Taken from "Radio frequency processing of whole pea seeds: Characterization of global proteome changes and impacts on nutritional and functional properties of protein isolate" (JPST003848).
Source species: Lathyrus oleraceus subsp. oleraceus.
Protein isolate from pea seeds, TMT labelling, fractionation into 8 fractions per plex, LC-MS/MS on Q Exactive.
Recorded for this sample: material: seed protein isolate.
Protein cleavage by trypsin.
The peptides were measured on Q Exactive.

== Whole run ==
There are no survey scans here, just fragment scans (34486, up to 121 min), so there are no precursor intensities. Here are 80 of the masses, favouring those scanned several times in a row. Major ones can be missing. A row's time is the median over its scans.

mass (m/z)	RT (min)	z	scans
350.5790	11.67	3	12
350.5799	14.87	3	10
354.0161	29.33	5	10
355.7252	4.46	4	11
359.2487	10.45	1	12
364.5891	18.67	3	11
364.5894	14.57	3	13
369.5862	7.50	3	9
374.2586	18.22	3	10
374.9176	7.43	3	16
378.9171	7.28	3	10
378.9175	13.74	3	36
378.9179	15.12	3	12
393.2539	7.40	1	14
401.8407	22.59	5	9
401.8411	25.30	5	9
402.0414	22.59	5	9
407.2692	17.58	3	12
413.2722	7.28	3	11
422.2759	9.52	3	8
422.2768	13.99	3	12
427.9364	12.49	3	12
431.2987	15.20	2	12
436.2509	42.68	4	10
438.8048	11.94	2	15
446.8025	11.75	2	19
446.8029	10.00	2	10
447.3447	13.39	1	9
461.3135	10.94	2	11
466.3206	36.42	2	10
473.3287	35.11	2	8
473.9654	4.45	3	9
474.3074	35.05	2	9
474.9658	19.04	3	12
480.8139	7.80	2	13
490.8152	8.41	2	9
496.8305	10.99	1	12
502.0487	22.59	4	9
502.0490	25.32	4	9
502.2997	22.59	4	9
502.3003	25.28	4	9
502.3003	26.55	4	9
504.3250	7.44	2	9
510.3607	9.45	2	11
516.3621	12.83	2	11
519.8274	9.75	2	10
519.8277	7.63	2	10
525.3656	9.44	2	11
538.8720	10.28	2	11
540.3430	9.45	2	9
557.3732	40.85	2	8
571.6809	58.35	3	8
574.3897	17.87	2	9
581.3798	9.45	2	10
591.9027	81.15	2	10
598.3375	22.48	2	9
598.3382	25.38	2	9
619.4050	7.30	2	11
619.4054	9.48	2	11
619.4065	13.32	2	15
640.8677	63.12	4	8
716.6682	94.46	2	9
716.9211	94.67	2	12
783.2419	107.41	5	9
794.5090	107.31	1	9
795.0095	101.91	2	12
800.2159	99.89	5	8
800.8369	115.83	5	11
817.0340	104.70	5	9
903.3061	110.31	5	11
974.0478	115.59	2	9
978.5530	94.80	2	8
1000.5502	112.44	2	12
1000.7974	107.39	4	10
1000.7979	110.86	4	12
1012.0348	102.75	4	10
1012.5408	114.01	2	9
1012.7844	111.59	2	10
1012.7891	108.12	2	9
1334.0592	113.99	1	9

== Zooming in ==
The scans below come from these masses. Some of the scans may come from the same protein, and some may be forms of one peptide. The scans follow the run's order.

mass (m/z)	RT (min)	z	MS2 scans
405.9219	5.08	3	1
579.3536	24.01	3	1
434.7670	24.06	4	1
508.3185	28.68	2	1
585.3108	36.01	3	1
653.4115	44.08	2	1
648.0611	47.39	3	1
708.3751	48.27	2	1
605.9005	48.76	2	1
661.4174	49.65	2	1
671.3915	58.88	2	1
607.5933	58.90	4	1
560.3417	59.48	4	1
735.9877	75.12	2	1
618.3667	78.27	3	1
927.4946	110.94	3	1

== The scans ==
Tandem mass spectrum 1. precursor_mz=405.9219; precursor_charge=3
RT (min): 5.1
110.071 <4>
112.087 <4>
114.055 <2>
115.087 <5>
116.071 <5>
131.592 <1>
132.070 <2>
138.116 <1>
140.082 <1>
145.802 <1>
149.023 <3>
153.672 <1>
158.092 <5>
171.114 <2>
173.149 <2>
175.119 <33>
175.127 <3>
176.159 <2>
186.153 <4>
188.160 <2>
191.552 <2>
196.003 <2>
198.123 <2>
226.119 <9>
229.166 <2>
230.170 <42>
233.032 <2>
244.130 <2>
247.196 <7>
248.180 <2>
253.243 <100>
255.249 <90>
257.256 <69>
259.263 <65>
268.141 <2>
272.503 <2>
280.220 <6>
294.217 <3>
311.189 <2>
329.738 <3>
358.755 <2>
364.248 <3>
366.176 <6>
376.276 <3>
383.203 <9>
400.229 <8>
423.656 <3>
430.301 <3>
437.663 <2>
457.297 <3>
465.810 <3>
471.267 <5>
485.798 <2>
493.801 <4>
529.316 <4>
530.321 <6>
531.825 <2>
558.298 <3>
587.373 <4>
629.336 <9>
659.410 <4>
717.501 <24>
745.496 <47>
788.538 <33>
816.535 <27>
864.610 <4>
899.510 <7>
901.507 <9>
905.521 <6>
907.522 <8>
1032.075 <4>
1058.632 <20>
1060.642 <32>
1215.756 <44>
Identified fragments: 175.119 is y1 +R; 400.229 is y3 +PQ; 471.267 is y4 +A; 558.298 is y5 +S; 629.336 is y6 +A; 294.217 is b1 2+ +(+229.16)-K(+229.16); 329.738 is b2 2+ +A; 745.496 is b3 +S; 816.535 is b4 +A; 457.297 is b5 2+ +P; 158.092 is y1-NH3; 383.203 is y3-NH3; 364.248 is b3-H2O 2+; 717.501 is a3; 788.538 is a4; 1215.756 is p; 112.087 is Imm-R-NH3; 230.170 is intact tag
First choice: (+229.16)-K(+229.16)ASAPQR [0.90]

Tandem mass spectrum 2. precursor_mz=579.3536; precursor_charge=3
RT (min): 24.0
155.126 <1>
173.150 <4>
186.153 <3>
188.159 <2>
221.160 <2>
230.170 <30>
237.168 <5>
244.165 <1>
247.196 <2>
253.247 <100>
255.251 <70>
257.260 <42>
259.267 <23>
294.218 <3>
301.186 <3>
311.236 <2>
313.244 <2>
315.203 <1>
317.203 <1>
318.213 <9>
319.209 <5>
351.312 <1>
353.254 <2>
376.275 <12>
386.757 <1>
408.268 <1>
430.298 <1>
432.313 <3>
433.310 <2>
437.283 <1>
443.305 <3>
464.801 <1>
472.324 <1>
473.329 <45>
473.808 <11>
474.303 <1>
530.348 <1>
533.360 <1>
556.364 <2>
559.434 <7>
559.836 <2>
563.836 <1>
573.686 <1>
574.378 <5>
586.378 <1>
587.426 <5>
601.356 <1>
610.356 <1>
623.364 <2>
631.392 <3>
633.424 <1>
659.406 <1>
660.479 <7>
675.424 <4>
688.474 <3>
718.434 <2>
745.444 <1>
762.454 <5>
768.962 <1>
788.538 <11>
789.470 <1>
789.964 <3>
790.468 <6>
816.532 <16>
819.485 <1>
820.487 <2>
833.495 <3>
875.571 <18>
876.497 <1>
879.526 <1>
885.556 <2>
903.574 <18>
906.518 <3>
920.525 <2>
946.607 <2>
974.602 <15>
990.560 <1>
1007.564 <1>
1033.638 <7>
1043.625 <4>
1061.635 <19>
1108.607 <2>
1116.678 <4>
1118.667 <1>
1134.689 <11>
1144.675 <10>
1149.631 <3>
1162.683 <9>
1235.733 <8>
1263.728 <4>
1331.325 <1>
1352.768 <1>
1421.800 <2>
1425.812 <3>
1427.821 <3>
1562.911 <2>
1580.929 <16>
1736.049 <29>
Identified fragments: 376.275 is y1 +K(+229.16); 473.329 is y2 +P; 237.168 is y2 2+; 574.378 is y3 +T; 675.424 is y4 +T; 762.454 is y5 +S; 833.495 is y6 +A; 920.525 is y7 +S; 1149.631 is y9 +TQ; 587.426 is b1 +(+229.16)-K(+229.16); 294.218 is b1 2+; 688.474 is b2 +T; 816.532 is b3 +Q; 903.574 is b4 +S; 974.602 is b5 +A; 1061.635 is b6 +S; 1162.683 is b7 +T; 1263.728 is b8 +T; 556.364 is y3-H2O; 885.556 is b4-H2O; 1043.625 is b6-H2O; 1144.675 is b7-H2O; 623.364 is b8-H2O 2+; 559.434 is a1; 660.479 is a2; 788.538 is a3; 875.571 is a4; 946.607 is a5; 1033.638 is a6; 1134.689 is a7; 1235.733 is a8; 573.686 is p-NH3 3+; 1736.049 is p; 230.170 is intact tag
First choice: (+229.16)-K(+229.16)TQSASTTPK(+229.16) [0.99]

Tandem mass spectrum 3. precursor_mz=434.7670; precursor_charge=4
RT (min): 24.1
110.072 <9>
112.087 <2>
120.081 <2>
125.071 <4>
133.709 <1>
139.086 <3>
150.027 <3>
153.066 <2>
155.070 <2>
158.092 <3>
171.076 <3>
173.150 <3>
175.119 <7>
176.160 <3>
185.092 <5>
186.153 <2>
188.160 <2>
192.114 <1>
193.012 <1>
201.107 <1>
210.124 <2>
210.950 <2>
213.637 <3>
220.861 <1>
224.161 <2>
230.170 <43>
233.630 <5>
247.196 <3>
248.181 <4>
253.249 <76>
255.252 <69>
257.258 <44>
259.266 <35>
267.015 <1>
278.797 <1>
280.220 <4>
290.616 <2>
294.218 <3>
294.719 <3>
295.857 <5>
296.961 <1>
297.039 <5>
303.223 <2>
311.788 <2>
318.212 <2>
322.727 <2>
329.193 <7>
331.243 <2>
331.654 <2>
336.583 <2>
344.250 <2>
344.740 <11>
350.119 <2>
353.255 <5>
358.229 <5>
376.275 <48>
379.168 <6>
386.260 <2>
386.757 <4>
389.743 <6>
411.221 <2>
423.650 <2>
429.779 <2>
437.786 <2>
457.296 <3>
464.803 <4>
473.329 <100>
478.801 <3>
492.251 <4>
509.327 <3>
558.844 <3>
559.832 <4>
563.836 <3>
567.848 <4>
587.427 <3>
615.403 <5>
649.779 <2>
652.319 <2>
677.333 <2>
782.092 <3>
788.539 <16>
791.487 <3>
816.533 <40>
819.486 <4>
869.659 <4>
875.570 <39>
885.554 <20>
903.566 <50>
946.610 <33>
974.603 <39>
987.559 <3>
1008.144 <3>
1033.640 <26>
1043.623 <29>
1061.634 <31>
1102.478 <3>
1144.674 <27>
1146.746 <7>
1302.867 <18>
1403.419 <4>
The same neutral mass as scan 2, in a different charge state and at about the same time. The peaks in common include scan 2's b1, b1 2+, b3, b4, b5, b6, y1 and y2.
Identified fragments: 376.275 is y1 +K(+229.16); 473.329 is y2 +P; 587.427 is b1 +(+229.16)-K(+229.16); 294.218 is b1 2+; 344.740 is b2 2+ +T; 816.533 is b3 +Q; 903.566 is b4 +S; 974.603 is b5 +A; 1061.634 is b6 +S; 885.554 is b4-H2O; 478.801 is b5-H2O 2+; 1043.623 is b6-H2O; 1144.674 is b7-H2O; 788.539 is a3; 875.570 is a4; 946.610 is a5; 1033.640 is a6; 230.170 is intact tag
First choice: (+229.16)-K(+229.16)TQSASTTPK(+229.16) [0.99]

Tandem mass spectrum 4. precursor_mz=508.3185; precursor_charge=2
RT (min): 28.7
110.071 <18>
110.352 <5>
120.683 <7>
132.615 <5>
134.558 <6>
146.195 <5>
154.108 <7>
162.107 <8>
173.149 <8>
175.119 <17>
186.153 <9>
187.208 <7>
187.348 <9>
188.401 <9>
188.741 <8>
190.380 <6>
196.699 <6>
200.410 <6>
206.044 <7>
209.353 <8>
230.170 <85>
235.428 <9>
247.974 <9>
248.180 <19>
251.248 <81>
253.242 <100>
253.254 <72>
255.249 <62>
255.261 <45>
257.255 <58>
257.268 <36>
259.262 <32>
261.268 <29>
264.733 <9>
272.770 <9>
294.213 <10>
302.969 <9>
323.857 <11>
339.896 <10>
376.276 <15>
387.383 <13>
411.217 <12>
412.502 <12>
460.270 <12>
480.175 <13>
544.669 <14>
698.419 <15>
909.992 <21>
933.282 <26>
Identified fragments: none made
First choice: not identified

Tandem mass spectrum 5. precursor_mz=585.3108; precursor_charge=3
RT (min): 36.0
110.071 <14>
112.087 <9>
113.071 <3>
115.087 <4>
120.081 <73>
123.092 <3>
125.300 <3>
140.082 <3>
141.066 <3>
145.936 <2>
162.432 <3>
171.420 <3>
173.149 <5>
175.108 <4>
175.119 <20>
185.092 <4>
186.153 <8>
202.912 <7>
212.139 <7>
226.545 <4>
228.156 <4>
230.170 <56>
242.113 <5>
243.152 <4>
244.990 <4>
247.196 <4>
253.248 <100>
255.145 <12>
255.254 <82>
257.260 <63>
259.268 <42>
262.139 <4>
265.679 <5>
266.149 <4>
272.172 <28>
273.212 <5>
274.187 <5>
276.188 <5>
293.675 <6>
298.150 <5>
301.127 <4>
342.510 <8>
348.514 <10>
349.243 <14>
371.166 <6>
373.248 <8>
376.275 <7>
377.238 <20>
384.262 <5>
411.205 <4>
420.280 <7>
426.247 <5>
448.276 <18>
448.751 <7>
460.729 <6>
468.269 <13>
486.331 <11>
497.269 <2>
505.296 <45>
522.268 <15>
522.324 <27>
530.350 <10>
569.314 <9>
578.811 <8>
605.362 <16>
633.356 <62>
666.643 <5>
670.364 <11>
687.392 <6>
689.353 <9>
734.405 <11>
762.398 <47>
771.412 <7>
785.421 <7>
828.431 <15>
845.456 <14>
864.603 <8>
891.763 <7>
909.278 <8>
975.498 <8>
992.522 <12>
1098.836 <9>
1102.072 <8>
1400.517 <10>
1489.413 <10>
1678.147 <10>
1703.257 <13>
Identified fragments: 175.119 is y1 +R; 272.172 is y2 +P; 243.152 is y4 2+ +GR; 293.675 is y5 2+ +T; 687.392 is y6 +T; 845.456 is y8 +GT; 992.522 is y9 +F; 689.353 is y13 2+; 377.238 is b1 +(+229.16)-F; 448.276 is b2 +A; 505.296 is b3 +G; 633.356 is b4 +Q; 762.398 is b5 +E; 255.145 is y2-NH3; 468.269 is y4-NH3; 569.314 is y5-NH3; 670.364 is y6-NH3; 771.412 is y7-NH3; 828.431 is y8-NH3; 975.498 is y9-NH3; 349.243 is a1; 420.280 is a2; 605.362 is a4; 734.405 is a5; 112.087 is Imm-R-NH3; 120.081 is Imm-F; 230.170 is intact tag
First choice: (+229.16)-FAGQEFGTTTGRPR [0.99]

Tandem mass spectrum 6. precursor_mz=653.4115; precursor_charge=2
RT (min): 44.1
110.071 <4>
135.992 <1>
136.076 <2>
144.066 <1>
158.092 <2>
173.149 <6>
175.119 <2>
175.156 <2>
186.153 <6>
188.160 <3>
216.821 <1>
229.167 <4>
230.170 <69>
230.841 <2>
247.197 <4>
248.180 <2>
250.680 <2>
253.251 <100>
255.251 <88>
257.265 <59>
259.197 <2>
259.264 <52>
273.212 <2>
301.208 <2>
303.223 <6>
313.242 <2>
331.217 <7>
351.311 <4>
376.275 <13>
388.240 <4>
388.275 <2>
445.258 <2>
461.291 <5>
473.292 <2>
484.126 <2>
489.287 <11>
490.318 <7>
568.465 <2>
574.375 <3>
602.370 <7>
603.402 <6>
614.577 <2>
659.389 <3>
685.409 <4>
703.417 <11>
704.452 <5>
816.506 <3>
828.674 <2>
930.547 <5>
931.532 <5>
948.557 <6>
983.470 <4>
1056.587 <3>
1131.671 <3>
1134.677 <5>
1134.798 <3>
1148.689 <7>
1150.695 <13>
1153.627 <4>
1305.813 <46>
Identified fragments: 376.275 is y1 +K(+229.16); 490.318 is y2 +N; 603.402 is y3 +L; 704.452 is y4 +T; 331.217 is b1 +(+229.16)-T; 388.240 is b2 +G; 489.287 is b3 +T; 602.370 is b4 +L; 703.417 is b5 +T; 816.506 is b6 +L; 930.547 is b7 +N; 473.292 is y2-NH3; 685.409 is b5-H2O; 303.223 is a1; 461.291 is a3; 574.375 is a4; 1305.813 is p; 230.170 is intact tag
First choice: (+229.16)-TGTLTLNK(+229.16) [0.99]

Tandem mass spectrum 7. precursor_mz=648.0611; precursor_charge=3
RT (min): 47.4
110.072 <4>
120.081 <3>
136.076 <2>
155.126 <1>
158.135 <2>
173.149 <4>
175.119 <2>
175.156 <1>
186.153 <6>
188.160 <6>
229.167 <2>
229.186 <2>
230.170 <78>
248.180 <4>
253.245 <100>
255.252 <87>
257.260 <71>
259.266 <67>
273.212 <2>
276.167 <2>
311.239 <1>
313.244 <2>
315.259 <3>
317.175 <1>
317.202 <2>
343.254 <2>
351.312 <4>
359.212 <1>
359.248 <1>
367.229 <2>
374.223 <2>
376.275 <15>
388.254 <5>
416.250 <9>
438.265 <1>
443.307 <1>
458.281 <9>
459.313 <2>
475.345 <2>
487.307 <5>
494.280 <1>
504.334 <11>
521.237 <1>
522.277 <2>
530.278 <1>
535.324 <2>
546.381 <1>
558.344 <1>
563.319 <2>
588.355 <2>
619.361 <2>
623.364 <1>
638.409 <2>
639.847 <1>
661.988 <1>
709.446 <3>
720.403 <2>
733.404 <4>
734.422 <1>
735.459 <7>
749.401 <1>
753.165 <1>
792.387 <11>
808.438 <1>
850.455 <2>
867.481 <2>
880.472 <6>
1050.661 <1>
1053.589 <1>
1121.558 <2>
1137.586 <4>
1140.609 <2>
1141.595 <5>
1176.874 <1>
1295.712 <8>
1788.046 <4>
Identified fragments: 376.275 is y1 +K(+229.16); 475.345 is y2 +V; 638.409 is y3 +Y; 735.459 is y4 +P; 343.254 is b1 +(+229.16)-L; 458.281 is b2 +D; 749.401 is b4 +YQ; 850.455 is b5 +T; 734.422 is b8 2+ +K(+229.16)PY; 359.248 is y1-NH3; 315.259 is a1; 136.076 is Imm-Y; 230.170 is intact tag
First choice: (+229.16)-LDYQTK(+229.16)PYVK(+229.16) [0.90]

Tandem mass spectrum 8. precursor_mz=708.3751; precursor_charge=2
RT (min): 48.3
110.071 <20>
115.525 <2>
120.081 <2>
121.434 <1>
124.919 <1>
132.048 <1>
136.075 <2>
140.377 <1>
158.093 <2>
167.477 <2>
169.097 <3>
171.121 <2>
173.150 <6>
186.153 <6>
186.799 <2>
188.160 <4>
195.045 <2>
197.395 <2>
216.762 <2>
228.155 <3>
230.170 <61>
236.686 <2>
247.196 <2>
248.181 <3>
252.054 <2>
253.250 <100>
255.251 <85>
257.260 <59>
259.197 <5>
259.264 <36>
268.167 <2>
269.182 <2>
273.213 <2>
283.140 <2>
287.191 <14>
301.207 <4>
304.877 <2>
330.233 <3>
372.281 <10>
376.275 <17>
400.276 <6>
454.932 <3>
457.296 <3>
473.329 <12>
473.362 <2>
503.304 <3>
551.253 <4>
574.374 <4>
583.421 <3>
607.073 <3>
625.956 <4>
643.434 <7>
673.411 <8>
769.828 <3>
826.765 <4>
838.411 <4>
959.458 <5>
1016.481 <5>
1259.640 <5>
Identified fragments: 376.275 is y1 +K[+229.1629]; 959.458 is y6; 1016.481 is y7 +G; 287.191 is b1 +[+229.1629]-G; 400.276 is b2 +I; 457.296 is b3 +G; 259.197 is a1; 372.281 is a2; 136.075 is Imm-Y; 230.170 is intact tag
First choice: [+229.1629]-GIGPC[+45.9877]YSSK[+229.1629] [0.35]

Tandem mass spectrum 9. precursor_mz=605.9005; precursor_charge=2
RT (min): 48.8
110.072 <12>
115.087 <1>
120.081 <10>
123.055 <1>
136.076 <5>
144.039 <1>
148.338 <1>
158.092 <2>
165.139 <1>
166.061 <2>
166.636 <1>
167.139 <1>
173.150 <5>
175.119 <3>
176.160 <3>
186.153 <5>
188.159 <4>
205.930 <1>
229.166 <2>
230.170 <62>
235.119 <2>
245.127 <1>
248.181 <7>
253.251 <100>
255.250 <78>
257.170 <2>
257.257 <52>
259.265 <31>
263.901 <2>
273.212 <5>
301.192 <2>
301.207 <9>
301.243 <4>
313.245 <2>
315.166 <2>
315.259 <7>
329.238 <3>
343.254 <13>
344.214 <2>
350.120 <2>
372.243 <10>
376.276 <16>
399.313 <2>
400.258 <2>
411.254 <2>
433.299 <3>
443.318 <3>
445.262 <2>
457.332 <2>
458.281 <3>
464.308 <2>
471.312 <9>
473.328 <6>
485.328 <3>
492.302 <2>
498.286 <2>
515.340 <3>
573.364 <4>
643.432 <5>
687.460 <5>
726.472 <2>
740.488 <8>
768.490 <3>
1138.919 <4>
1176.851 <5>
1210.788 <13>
Identified fragments: 376.276 is y1 +K(+229.16); 433.299 is y2 +G; 643.432 is y4 +PL; 740.488 is y5 +P; 343.254 is b1 +(+229.16)-L; 471.312 is b2 +Q; 315.259 is a1; 443.318 is a2; 1210.788 is p; 230.170 is intact tag
First choice: (+229.16)-LQPPLGK(+229.16) [0.50]

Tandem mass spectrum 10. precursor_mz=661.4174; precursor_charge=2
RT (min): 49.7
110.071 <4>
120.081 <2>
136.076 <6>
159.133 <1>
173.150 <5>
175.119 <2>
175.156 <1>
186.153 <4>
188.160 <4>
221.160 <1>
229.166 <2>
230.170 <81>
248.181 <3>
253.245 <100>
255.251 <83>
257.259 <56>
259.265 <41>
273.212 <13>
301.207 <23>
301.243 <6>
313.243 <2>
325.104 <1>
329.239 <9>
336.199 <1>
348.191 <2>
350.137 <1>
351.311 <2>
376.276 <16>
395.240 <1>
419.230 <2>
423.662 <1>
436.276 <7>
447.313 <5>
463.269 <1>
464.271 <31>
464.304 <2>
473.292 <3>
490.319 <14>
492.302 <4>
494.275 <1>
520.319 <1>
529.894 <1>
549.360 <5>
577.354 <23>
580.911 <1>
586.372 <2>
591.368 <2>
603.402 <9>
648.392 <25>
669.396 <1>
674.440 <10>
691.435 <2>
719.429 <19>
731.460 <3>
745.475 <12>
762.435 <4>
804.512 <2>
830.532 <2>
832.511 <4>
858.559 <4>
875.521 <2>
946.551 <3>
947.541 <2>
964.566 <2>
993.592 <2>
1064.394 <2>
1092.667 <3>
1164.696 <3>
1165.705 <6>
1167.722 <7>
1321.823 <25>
Identified fragments: 376.276 is y1 +K(+229.16); 490.319 is y2 +N; 603.402 is y3 +I; 674.440 is y4 +A; 745.475 is y5 +A; 858.559 is y6 +I; 301.207 is b1 +(+229.16)-A; 464.271 is b2 +Y; 577.354 is b3 +I; 648.392 is b4 +A; 719.429 is b5 +A; 832.511 is b6 +I; 946.551 is b7 +N; 473.292 is y2-NH3; 586.372 is y3-NH3; 273.212 is a1; 436.276 is a2; 549.360 is a3; 691.435 is a5; 1321.823 is p; 348.191 is internal YIA; 419.230 is internal YIAA; 136.076 is Imm-Y; 230.170 is intact tag
First choice: (+229.16)-AYIAAINK(+229.16) [0.99]

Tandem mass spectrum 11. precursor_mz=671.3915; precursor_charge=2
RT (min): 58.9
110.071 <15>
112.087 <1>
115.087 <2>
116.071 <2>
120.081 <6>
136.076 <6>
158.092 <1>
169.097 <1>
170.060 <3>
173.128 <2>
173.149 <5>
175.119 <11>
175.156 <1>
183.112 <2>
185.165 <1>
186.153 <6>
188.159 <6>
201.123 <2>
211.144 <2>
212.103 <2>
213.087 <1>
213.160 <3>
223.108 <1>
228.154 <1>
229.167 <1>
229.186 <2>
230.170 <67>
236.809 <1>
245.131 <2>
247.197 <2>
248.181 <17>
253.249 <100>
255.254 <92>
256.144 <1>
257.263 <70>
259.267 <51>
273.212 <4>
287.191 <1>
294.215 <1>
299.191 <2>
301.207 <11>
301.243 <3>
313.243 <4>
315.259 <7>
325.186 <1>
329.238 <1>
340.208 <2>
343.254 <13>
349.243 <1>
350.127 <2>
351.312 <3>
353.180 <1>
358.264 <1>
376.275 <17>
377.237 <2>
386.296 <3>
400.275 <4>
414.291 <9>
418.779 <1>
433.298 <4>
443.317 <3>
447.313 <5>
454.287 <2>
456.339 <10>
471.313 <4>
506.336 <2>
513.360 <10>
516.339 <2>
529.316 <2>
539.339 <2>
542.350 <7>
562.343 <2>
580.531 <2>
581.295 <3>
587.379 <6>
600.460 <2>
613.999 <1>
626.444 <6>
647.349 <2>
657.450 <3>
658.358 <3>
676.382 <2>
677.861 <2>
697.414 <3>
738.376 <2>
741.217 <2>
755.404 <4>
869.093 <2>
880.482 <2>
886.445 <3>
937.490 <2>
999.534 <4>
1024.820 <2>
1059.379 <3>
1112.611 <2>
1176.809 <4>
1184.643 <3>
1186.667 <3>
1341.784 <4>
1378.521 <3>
Identified fragments: 175.119 is y1 +R; 658.358 is y6; 755.404 is y7 +P; 886.445 is y8 +M; 999.534 is y9 +I; 343.254 is b1 +(+229.16)-I; 456.339 is b2 +I; 587.379 is b3 +M; 158.092 is y1-NH3; 738.376 is y7-NH3; 315.259 is a1; 1341.784 is p; 112.087 is Imm-R-NH3; 230.170 is intact tag
First choice: (+229.16)-IIMPPSALDR [0.90]

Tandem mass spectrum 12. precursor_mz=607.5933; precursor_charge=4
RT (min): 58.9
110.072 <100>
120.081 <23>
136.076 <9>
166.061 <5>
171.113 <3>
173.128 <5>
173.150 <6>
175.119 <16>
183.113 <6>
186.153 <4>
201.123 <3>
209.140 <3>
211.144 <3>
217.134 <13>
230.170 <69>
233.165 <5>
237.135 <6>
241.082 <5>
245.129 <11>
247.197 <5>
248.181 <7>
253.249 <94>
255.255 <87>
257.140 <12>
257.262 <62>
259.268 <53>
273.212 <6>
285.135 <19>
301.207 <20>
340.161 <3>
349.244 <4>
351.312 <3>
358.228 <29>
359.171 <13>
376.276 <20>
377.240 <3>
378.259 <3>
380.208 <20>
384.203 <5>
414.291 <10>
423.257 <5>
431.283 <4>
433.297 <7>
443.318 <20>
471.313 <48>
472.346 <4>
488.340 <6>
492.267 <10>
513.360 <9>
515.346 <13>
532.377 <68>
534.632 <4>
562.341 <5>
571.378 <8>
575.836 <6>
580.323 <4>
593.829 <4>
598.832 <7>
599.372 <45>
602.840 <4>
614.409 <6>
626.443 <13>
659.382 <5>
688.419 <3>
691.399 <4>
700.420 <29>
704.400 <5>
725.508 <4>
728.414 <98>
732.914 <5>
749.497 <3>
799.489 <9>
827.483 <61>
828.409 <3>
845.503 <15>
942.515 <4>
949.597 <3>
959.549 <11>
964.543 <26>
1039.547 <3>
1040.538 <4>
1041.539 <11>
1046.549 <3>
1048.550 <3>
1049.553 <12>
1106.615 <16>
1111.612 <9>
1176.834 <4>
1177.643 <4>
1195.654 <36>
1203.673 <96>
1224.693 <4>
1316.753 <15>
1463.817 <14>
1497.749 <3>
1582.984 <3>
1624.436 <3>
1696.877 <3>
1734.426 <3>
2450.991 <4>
Identified fragments: 175.119 is y1 +R; 532.377 is y2 +K(+229.16); 845.503 is y5 +PTD; 423.257 is y5 2+; 959.549 is y6 +N; 1106.615 is y7 +F; 1203.673 is y8 +P; 1316.753 is y9 +L; 1463.817 is y10 +F; 301.207 is b1 +(+229.16)-A; 358.228 is b2 +G; 471.313 is b3 +I; 599.372 is b4 +Q; 728.414 is b5 +E; 827.483 is b6 +V; 964.543 is b7 +H; 1111.612 is b8 +F; 1224.693 is b9 +L; 515.346 is y2-NH3; 942.515 is y6-NH3; 593.829 is y8-NH3 2+; 273.212 is a1; 443.318 is a3; 571.378 is a4; 700.420 is a5; 799.489 is a6; 171.113 is internal GI; 209.140 is internal VH-CO; 211.144 is internal LP; 217.134 is internal PF-CO; 237.135 is internal VH; 245.129 is internal PF; 257.140 is internal HF-CO; 285.135 is internal HF; 359.171 is internal PFN; 384.203 is internal VHF; 110.072 is Imm-H; 120.081 is Imm-F; 230.170 is intact tag
First choice: (+229.16)-AGIQEVHFLPFNPTDK(+229.16)R [0.99]

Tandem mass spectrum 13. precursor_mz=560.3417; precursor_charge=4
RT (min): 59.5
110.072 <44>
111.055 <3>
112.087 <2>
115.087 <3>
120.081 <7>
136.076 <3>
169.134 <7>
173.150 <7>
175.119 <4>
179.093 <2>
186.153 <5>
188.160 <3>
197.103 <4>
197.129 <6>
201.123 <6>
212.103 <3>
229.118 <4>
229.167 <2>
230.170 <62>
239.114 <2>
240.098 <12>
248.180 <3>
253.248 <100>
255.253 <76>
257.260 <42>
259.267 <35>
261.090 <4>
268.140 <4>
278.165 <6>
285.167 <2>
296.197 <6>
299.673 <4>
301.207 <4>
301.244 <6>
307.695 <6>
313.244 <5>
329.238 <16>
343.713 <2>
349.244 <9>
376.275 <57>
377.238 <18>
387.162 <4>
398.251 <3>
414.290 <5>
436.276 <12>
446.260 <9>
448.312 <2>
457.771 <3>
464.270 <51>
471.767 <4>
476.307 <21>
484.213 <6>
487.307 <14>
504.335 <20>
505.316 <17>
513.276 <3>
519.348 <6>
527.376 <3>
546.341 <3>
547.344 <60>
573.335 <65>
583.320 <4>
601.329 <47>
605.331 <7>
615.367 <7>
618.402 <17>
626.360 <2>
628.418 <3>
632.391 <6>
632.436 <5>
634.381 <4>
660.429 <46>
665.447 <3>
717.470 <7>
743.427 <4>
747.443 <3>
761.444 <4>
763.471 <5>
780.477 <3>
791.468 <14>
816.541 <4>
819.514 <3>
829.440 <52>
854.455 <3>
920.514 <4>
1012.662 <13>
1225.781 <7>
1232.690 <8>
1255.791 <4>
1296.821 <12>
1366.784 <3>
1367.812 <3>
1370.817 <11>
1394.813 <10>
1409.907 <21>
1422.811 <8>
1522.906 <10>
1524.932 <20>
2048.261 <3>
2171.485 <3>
Identified fragments: 376.275 is y1 +K(+229.16); 505.316 is y2 +E; 618.402 is y3 +L; 717.470 is y4 +V; 816.541 is y5 +V; 1012.662 is y7 +PV; 1225.781 is y9 +GR; 1296.821 is y10 +A; 1409.907 is y11 +I; 1524.932 is y12 +D; 819.514 is y13 2+ +L; 377.238 is b1 +(+229.16)-F; 464.270 is b2 +S; 601.329 is b3 +H; 829.440 is b5 +LD; 471.767 is b6 2+ +I; 1422.811 is b11; 761.444 is b12 2+ +V; 487.307 is y2-H2O; 446.260 is b2-H2O; 583.320 is b3-H2O; 605.331 is b9-NH3 2+; 349.244 is a1; 436.276 is a2; 573.335 is a3; 1394.813 is a11; 169.134 is internal PV-CO; 197.129 is internal PV; 201.123 is internal LD-CO; 229.118 is internal LD; 285.167 is internal AGR; 296.197 is internal PVV; 398.251 is internal IAGR; 110.072 is Imm-H; 112.087 is Imm-R-NH3; 120.081 is Imm-F; 230.170 is intact tag
First choice: (+229.16)-FSHLDIAGRPVVVLEK(+229.16) [0.99]
Probable second peptide in the scan: (+229.16)-VFAIMEQQQK(+229.16), charge 3, m/z 560.66; its peaks: 476.307 is b2; 504.335 is y2; 547.344 is b3; 632.391 is y3; 660.429 is b4; 791.468 is b5; 920.514 is b6

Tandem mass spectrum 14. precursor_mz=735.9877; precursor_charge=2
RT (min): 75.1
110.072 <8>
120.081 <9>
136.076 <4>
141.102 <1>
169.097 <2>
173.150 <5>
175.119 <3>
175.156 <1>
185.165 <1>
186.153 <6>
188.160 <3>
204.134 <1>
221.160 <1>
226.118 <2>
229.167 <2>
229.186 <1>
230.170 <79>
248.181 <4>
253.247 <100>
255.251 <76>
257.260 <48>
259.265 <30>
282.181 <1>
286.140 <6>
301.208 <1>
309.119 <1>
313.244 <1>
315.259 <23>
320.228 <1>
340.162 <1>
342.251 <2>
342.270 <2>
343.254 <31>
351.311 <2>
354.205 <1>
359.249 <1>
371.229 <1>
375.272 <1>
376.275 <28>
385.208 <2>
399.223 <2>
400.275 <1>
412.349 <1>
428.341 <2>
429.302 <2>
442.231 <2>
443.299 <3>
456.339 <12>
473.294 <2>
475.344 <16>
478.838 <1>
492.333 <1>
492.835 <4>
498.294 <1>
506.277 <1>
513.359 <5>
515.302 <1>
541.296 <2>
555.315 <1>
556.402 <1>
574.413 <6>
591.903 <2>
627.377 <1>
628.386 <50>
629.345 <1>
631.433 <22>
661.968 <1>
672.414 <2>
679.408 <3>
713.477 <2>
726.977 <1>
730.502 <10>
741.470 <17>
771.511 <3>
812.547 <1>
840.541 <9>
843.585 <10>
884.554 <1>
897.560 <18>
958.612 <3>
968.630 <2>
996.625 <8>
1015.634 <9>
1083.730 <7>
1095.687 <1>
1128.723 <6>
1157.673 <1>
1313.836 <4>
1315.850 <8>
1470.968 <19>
Identified fragments: 376.275 is y1 +K(+229.16); 475.344 is y2 +V; 574.413 is y3 +V; 631.433 is y4 +G; 730.502 is y5 +V; 843.585 is y6 +L; 958.612 is y7 +D; 1015.634 is y8 +G; 1128.723 is y9 +I; 343.254 is b1 +(+229.16)-I; 456.339 is b2 +I; 513.359 is b3 +G; 628.386 is b4 +D; 741.470 is b5 +L; 840.541 is b6 +V; 897.560 is b7 +G; 996.625 is b8 +V; 1095.687 is b9 +V; 359.249 is y1-NH3; 556.402 is y3-H2O; 713.477 is y5-NH3; 315.259 is a1; 428.341 is a2; 812.547 is a6; 968.630 is a8; 726.977 is p-H2O 2+; 1470.968 is p; 286.140 is internal IGD; 385.208 is internal GDLV; 399.223 is internal IGDL; 230.170 is intact tag
First choice: (+229.16)-IIGDLVGVVK(+229.16) [0.99]

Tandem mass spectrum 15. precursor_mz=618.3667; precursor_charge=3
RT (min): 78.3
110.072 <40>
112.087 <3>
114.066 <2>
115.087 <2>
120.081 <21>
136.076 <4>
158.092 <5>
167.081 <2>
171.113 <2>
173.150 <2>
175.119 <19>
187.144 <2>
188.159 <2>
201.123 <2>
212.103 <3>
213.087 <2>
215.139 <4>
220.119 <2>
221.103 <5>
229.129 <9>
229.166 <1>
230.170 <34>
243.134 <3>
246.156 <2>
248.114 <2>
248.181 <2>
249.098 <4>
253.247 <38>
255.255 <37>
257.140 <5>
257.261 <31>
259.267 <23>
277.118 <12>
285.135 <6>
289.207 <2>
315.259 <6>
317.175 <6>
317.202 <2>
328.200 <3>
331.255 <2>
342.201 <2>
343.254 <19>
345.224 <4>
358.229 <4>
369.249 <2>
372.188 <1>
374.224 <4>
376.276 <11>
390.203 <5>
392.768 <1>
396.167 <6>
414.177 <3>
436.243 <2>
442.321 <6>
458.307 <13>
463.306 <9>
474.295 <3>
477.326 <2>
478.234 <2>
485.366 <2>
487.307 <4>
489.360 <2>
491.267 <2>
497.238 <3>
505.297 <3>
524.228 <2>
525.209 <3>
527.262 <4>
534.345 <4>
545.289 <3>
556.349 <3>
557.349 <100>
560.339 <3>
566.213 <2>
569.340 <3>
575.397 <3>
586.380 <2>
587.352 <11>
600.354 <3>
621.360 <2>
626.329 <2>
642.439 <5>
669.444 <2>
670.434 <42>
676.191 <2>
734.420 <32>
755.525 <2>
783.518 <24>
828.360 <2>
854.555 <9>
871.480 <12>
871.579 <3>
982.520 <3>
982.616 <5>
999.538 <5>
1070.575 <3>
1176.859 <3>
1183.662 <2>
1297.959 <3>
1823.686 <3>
Identified fragments: 175.119 is y1 +R; 246.156 is y2 +A; 345.224 is y3 +V; 458.307 is y4 +I; 587.352 is y5 +E; 734.420 is y6 +F; 871.480 is y7 +H; 436.243 is y7 2+; 999.538 is y8 +Q; 1070.575 is y9 +A; 1183.662 is y10 +L; 343.254 is b1 +(+229.16)-L; 442.321 is b2 +V; 557.349 is b3 +D; 670.434 is b4 +I; 783.518 is b5 +L; 854.555 is b6 +A; 982.616 is b7 +Q; 560.339 is b8 2+ +H; 158.092 is y1-NH3; 229.129 is y2-NH3; 328.200 is y3-NH3; 569.340 is y5-H2O; 491.267 is y8-H2O 2+; 315.259 is a1; 642.439 is a4; 755.525 is a5; 171.113 is internal VA; 215.139 is internal EI-CO; 243.134 is internal EI; 257.140 is internal HF-CO; 277.118 is internal FE; 285.135 is internal HF; 342.201 is internal DIL; 390.203 is internal FEI; 396.167 is internal HFE-H2O; 414.177 is internal HFE; 527.262 is internal HFEI; 110.072 is Imm-H; 112.087 is Imm-R-NH3; 120.081 is Imm-F; 230.170 is intact tag
First choice: (+229.16)-LVDILAQHFEIVAR [0.99]

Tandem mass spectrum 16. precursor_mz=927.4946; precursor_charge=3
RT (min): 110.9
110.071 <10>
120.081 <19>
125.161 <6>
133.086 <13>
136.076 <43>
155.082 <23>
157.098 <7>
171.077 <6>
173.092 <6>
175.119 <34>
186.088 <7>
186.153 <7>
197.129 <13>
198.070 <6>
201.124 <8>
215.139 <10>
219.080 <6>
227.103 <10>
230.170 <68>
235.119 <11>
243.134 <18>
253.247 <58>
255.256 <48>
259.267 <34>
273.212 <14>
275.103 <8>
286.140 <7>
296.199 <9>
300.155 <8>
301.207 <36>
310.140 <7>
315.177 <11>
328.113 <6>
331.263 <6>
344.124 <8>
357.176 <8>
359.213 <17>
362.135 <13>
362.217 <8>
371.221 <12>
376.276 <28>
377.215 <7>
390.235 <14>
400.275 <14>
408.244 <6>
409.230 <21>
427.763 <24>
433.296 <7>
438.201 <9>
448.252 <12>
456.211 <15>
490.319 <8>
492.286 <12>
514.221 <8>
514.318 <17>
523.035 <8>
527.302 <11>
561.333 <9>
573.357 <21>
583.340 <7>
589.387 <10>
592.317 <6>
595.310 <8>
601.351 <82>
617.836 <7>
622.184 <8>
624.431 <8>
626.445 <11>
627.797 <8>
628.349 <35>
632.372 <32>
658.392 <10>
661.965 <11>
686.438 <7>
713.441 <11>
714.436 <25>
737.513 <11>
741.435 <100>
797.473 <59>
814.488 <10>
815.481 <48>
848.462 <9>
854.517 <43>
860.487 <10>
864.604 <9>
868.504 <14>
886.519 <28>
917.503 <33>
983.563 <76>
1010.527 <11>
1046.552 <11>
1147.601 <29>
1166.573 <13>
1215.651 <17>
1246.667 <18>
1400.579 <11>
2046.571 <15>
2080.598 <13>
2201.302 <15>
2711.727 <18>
Identified fragments: 175.119 is y1 +R; 377.215 is y3 +TT; 448.252 is y4 +A; 561.333 is y5 +I; 632.372 is y6 +A; 860.487 is y8 +ID; 917.503 is y9 +G; 1046.552 is y10 +E; 1147.601 is y11 +T; 1246.667 is y12 +V; 359.213 is b1 +(+229.16)-E; 527.302 is b3 +PA; 628.349 is b4 +T; 741.435 is b5 +L; 854.517 is b6 +L; 983.563 is b7 +E; 1215.651 is b9-H2O; 713.441 is a5; 286.140 is internal GID; 300.155 is internal EGI; 357.176 is internal GIDA; 136.076 is Imm-Y; 230.170 is intact tag
First choice: (+229.16)-EPATLLEYSMVAVTEGIDAIATTR [0.99]

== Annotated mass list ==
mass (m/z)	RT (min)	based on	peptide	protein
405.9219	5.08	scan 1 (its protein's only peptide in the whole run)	(+229.16)-K(+229.16)ASAPQR	E3 ubiquitin-protein ligase rglg2 (A0A9D5GW78) (rests on one peptide)
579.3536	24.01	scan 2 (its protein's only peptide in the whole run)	(+229.16)-K(+229.16)TQSASTTPK(+229.16)	Histone H2A (A0A9D4X0V2) (rests on one peptide)
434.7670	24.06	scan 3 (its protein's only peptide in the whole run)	(+229.16)-K(+229.16)TQSASTTPK(+229.16)	Histone H2A (A0A9D4X0V2) (rests on one peptide)
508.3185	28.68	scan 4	unlabelled	-
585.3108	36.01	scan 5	(+229.16)-FAGQEFGTTTGRPR	PURA
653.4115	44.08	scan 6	(+229.16)-TGTLTLNK(+229.16)	Plasma membrane ATPase (A0A9D4X9E1)
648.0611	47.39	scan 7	(+229.16)-LDYQTK(+229.16)PYVK(+229.16)	Dolichyl-diphosphooligosaccharide--protein glycosyltransferase subunit 1 (A0A9D4WIR9)
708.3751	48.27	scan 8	[+229.1629]-GIGPC[+45.9877]YSSK[+229.1629] (only a guess)	PURA, if the peptide is right
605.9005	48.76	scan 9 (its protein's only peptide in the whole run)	(+229.16)-LQPPLGK(+229.16) (uncertain)	SIT4 phosphatase-associated family protein (A0A9D5BNG3), if the peptide is right (rests on one peptide)
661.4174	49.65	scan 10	(+229.16)-AYIAAINK(+229.16)	2-isopropylmalate synthase (A0A9D5ABN5)
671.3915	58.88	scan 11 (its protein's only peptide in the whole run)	(+229.16)-IIMPPSALDR	Uncharacterized protein (A0A9D4VH50) (rests on one peptide)
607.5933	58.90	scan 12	(+229.16)-AGIQEVHFLPFNPTDK(+229.16)R	Plasma membrane ATPase (A0A9D4X9E1)
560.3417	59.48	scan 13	(+229.16)-FSHLDIAGRPVVVLEK(+229.16)	Dolichyl-diphosphooligosaccharide--protein glycosyltransferase subunit 1 (A0A9D4WIR9)
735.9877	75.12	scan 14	(+229.16)-IIGDLVGVVK(+229.16)	PURA
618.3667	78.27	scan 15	(+229.16)-LVDILAQHFEIVAR	PURA
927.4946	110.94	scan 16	(+229.16)-EPATLLEYSMVAVTEGIDAIATTR	2-isopropylmalate synthase (A0A9D5ABN5)

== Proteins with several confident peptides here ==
- Scans 5, 14 and 15: 3 peptides of Adenylosuccinate synthetase, chloroplastic (PURA, A0A9D5AYP6). These scans cover residues 80-93, 319-328 and 353-366 of its 486 residues. Scan 8 may belong here too.
- Scans 6 and 12: 2 peptides of Plasma membrane ATPase (KIW84_041738, A0A9D4X9E1). These scans cover residues 337-344 and 396-412 of its 958 residues.
- Scans 7 and 13: 2 peptides of Dolichyl-diphosphooligosaccharide--protein glycosyltransferase subunit 1 (KIW84_050278, A0A9D4WIR9). These scans cover residues 286-295 and 419-434 of its 637 residues.
- Scans 10 and 16: 2 peptides of 2-isopropylmalate synthase (KIW84_066511, A0A9D5ABN5). These scans cover residues 529-552 and 592-599 of its 620 residues.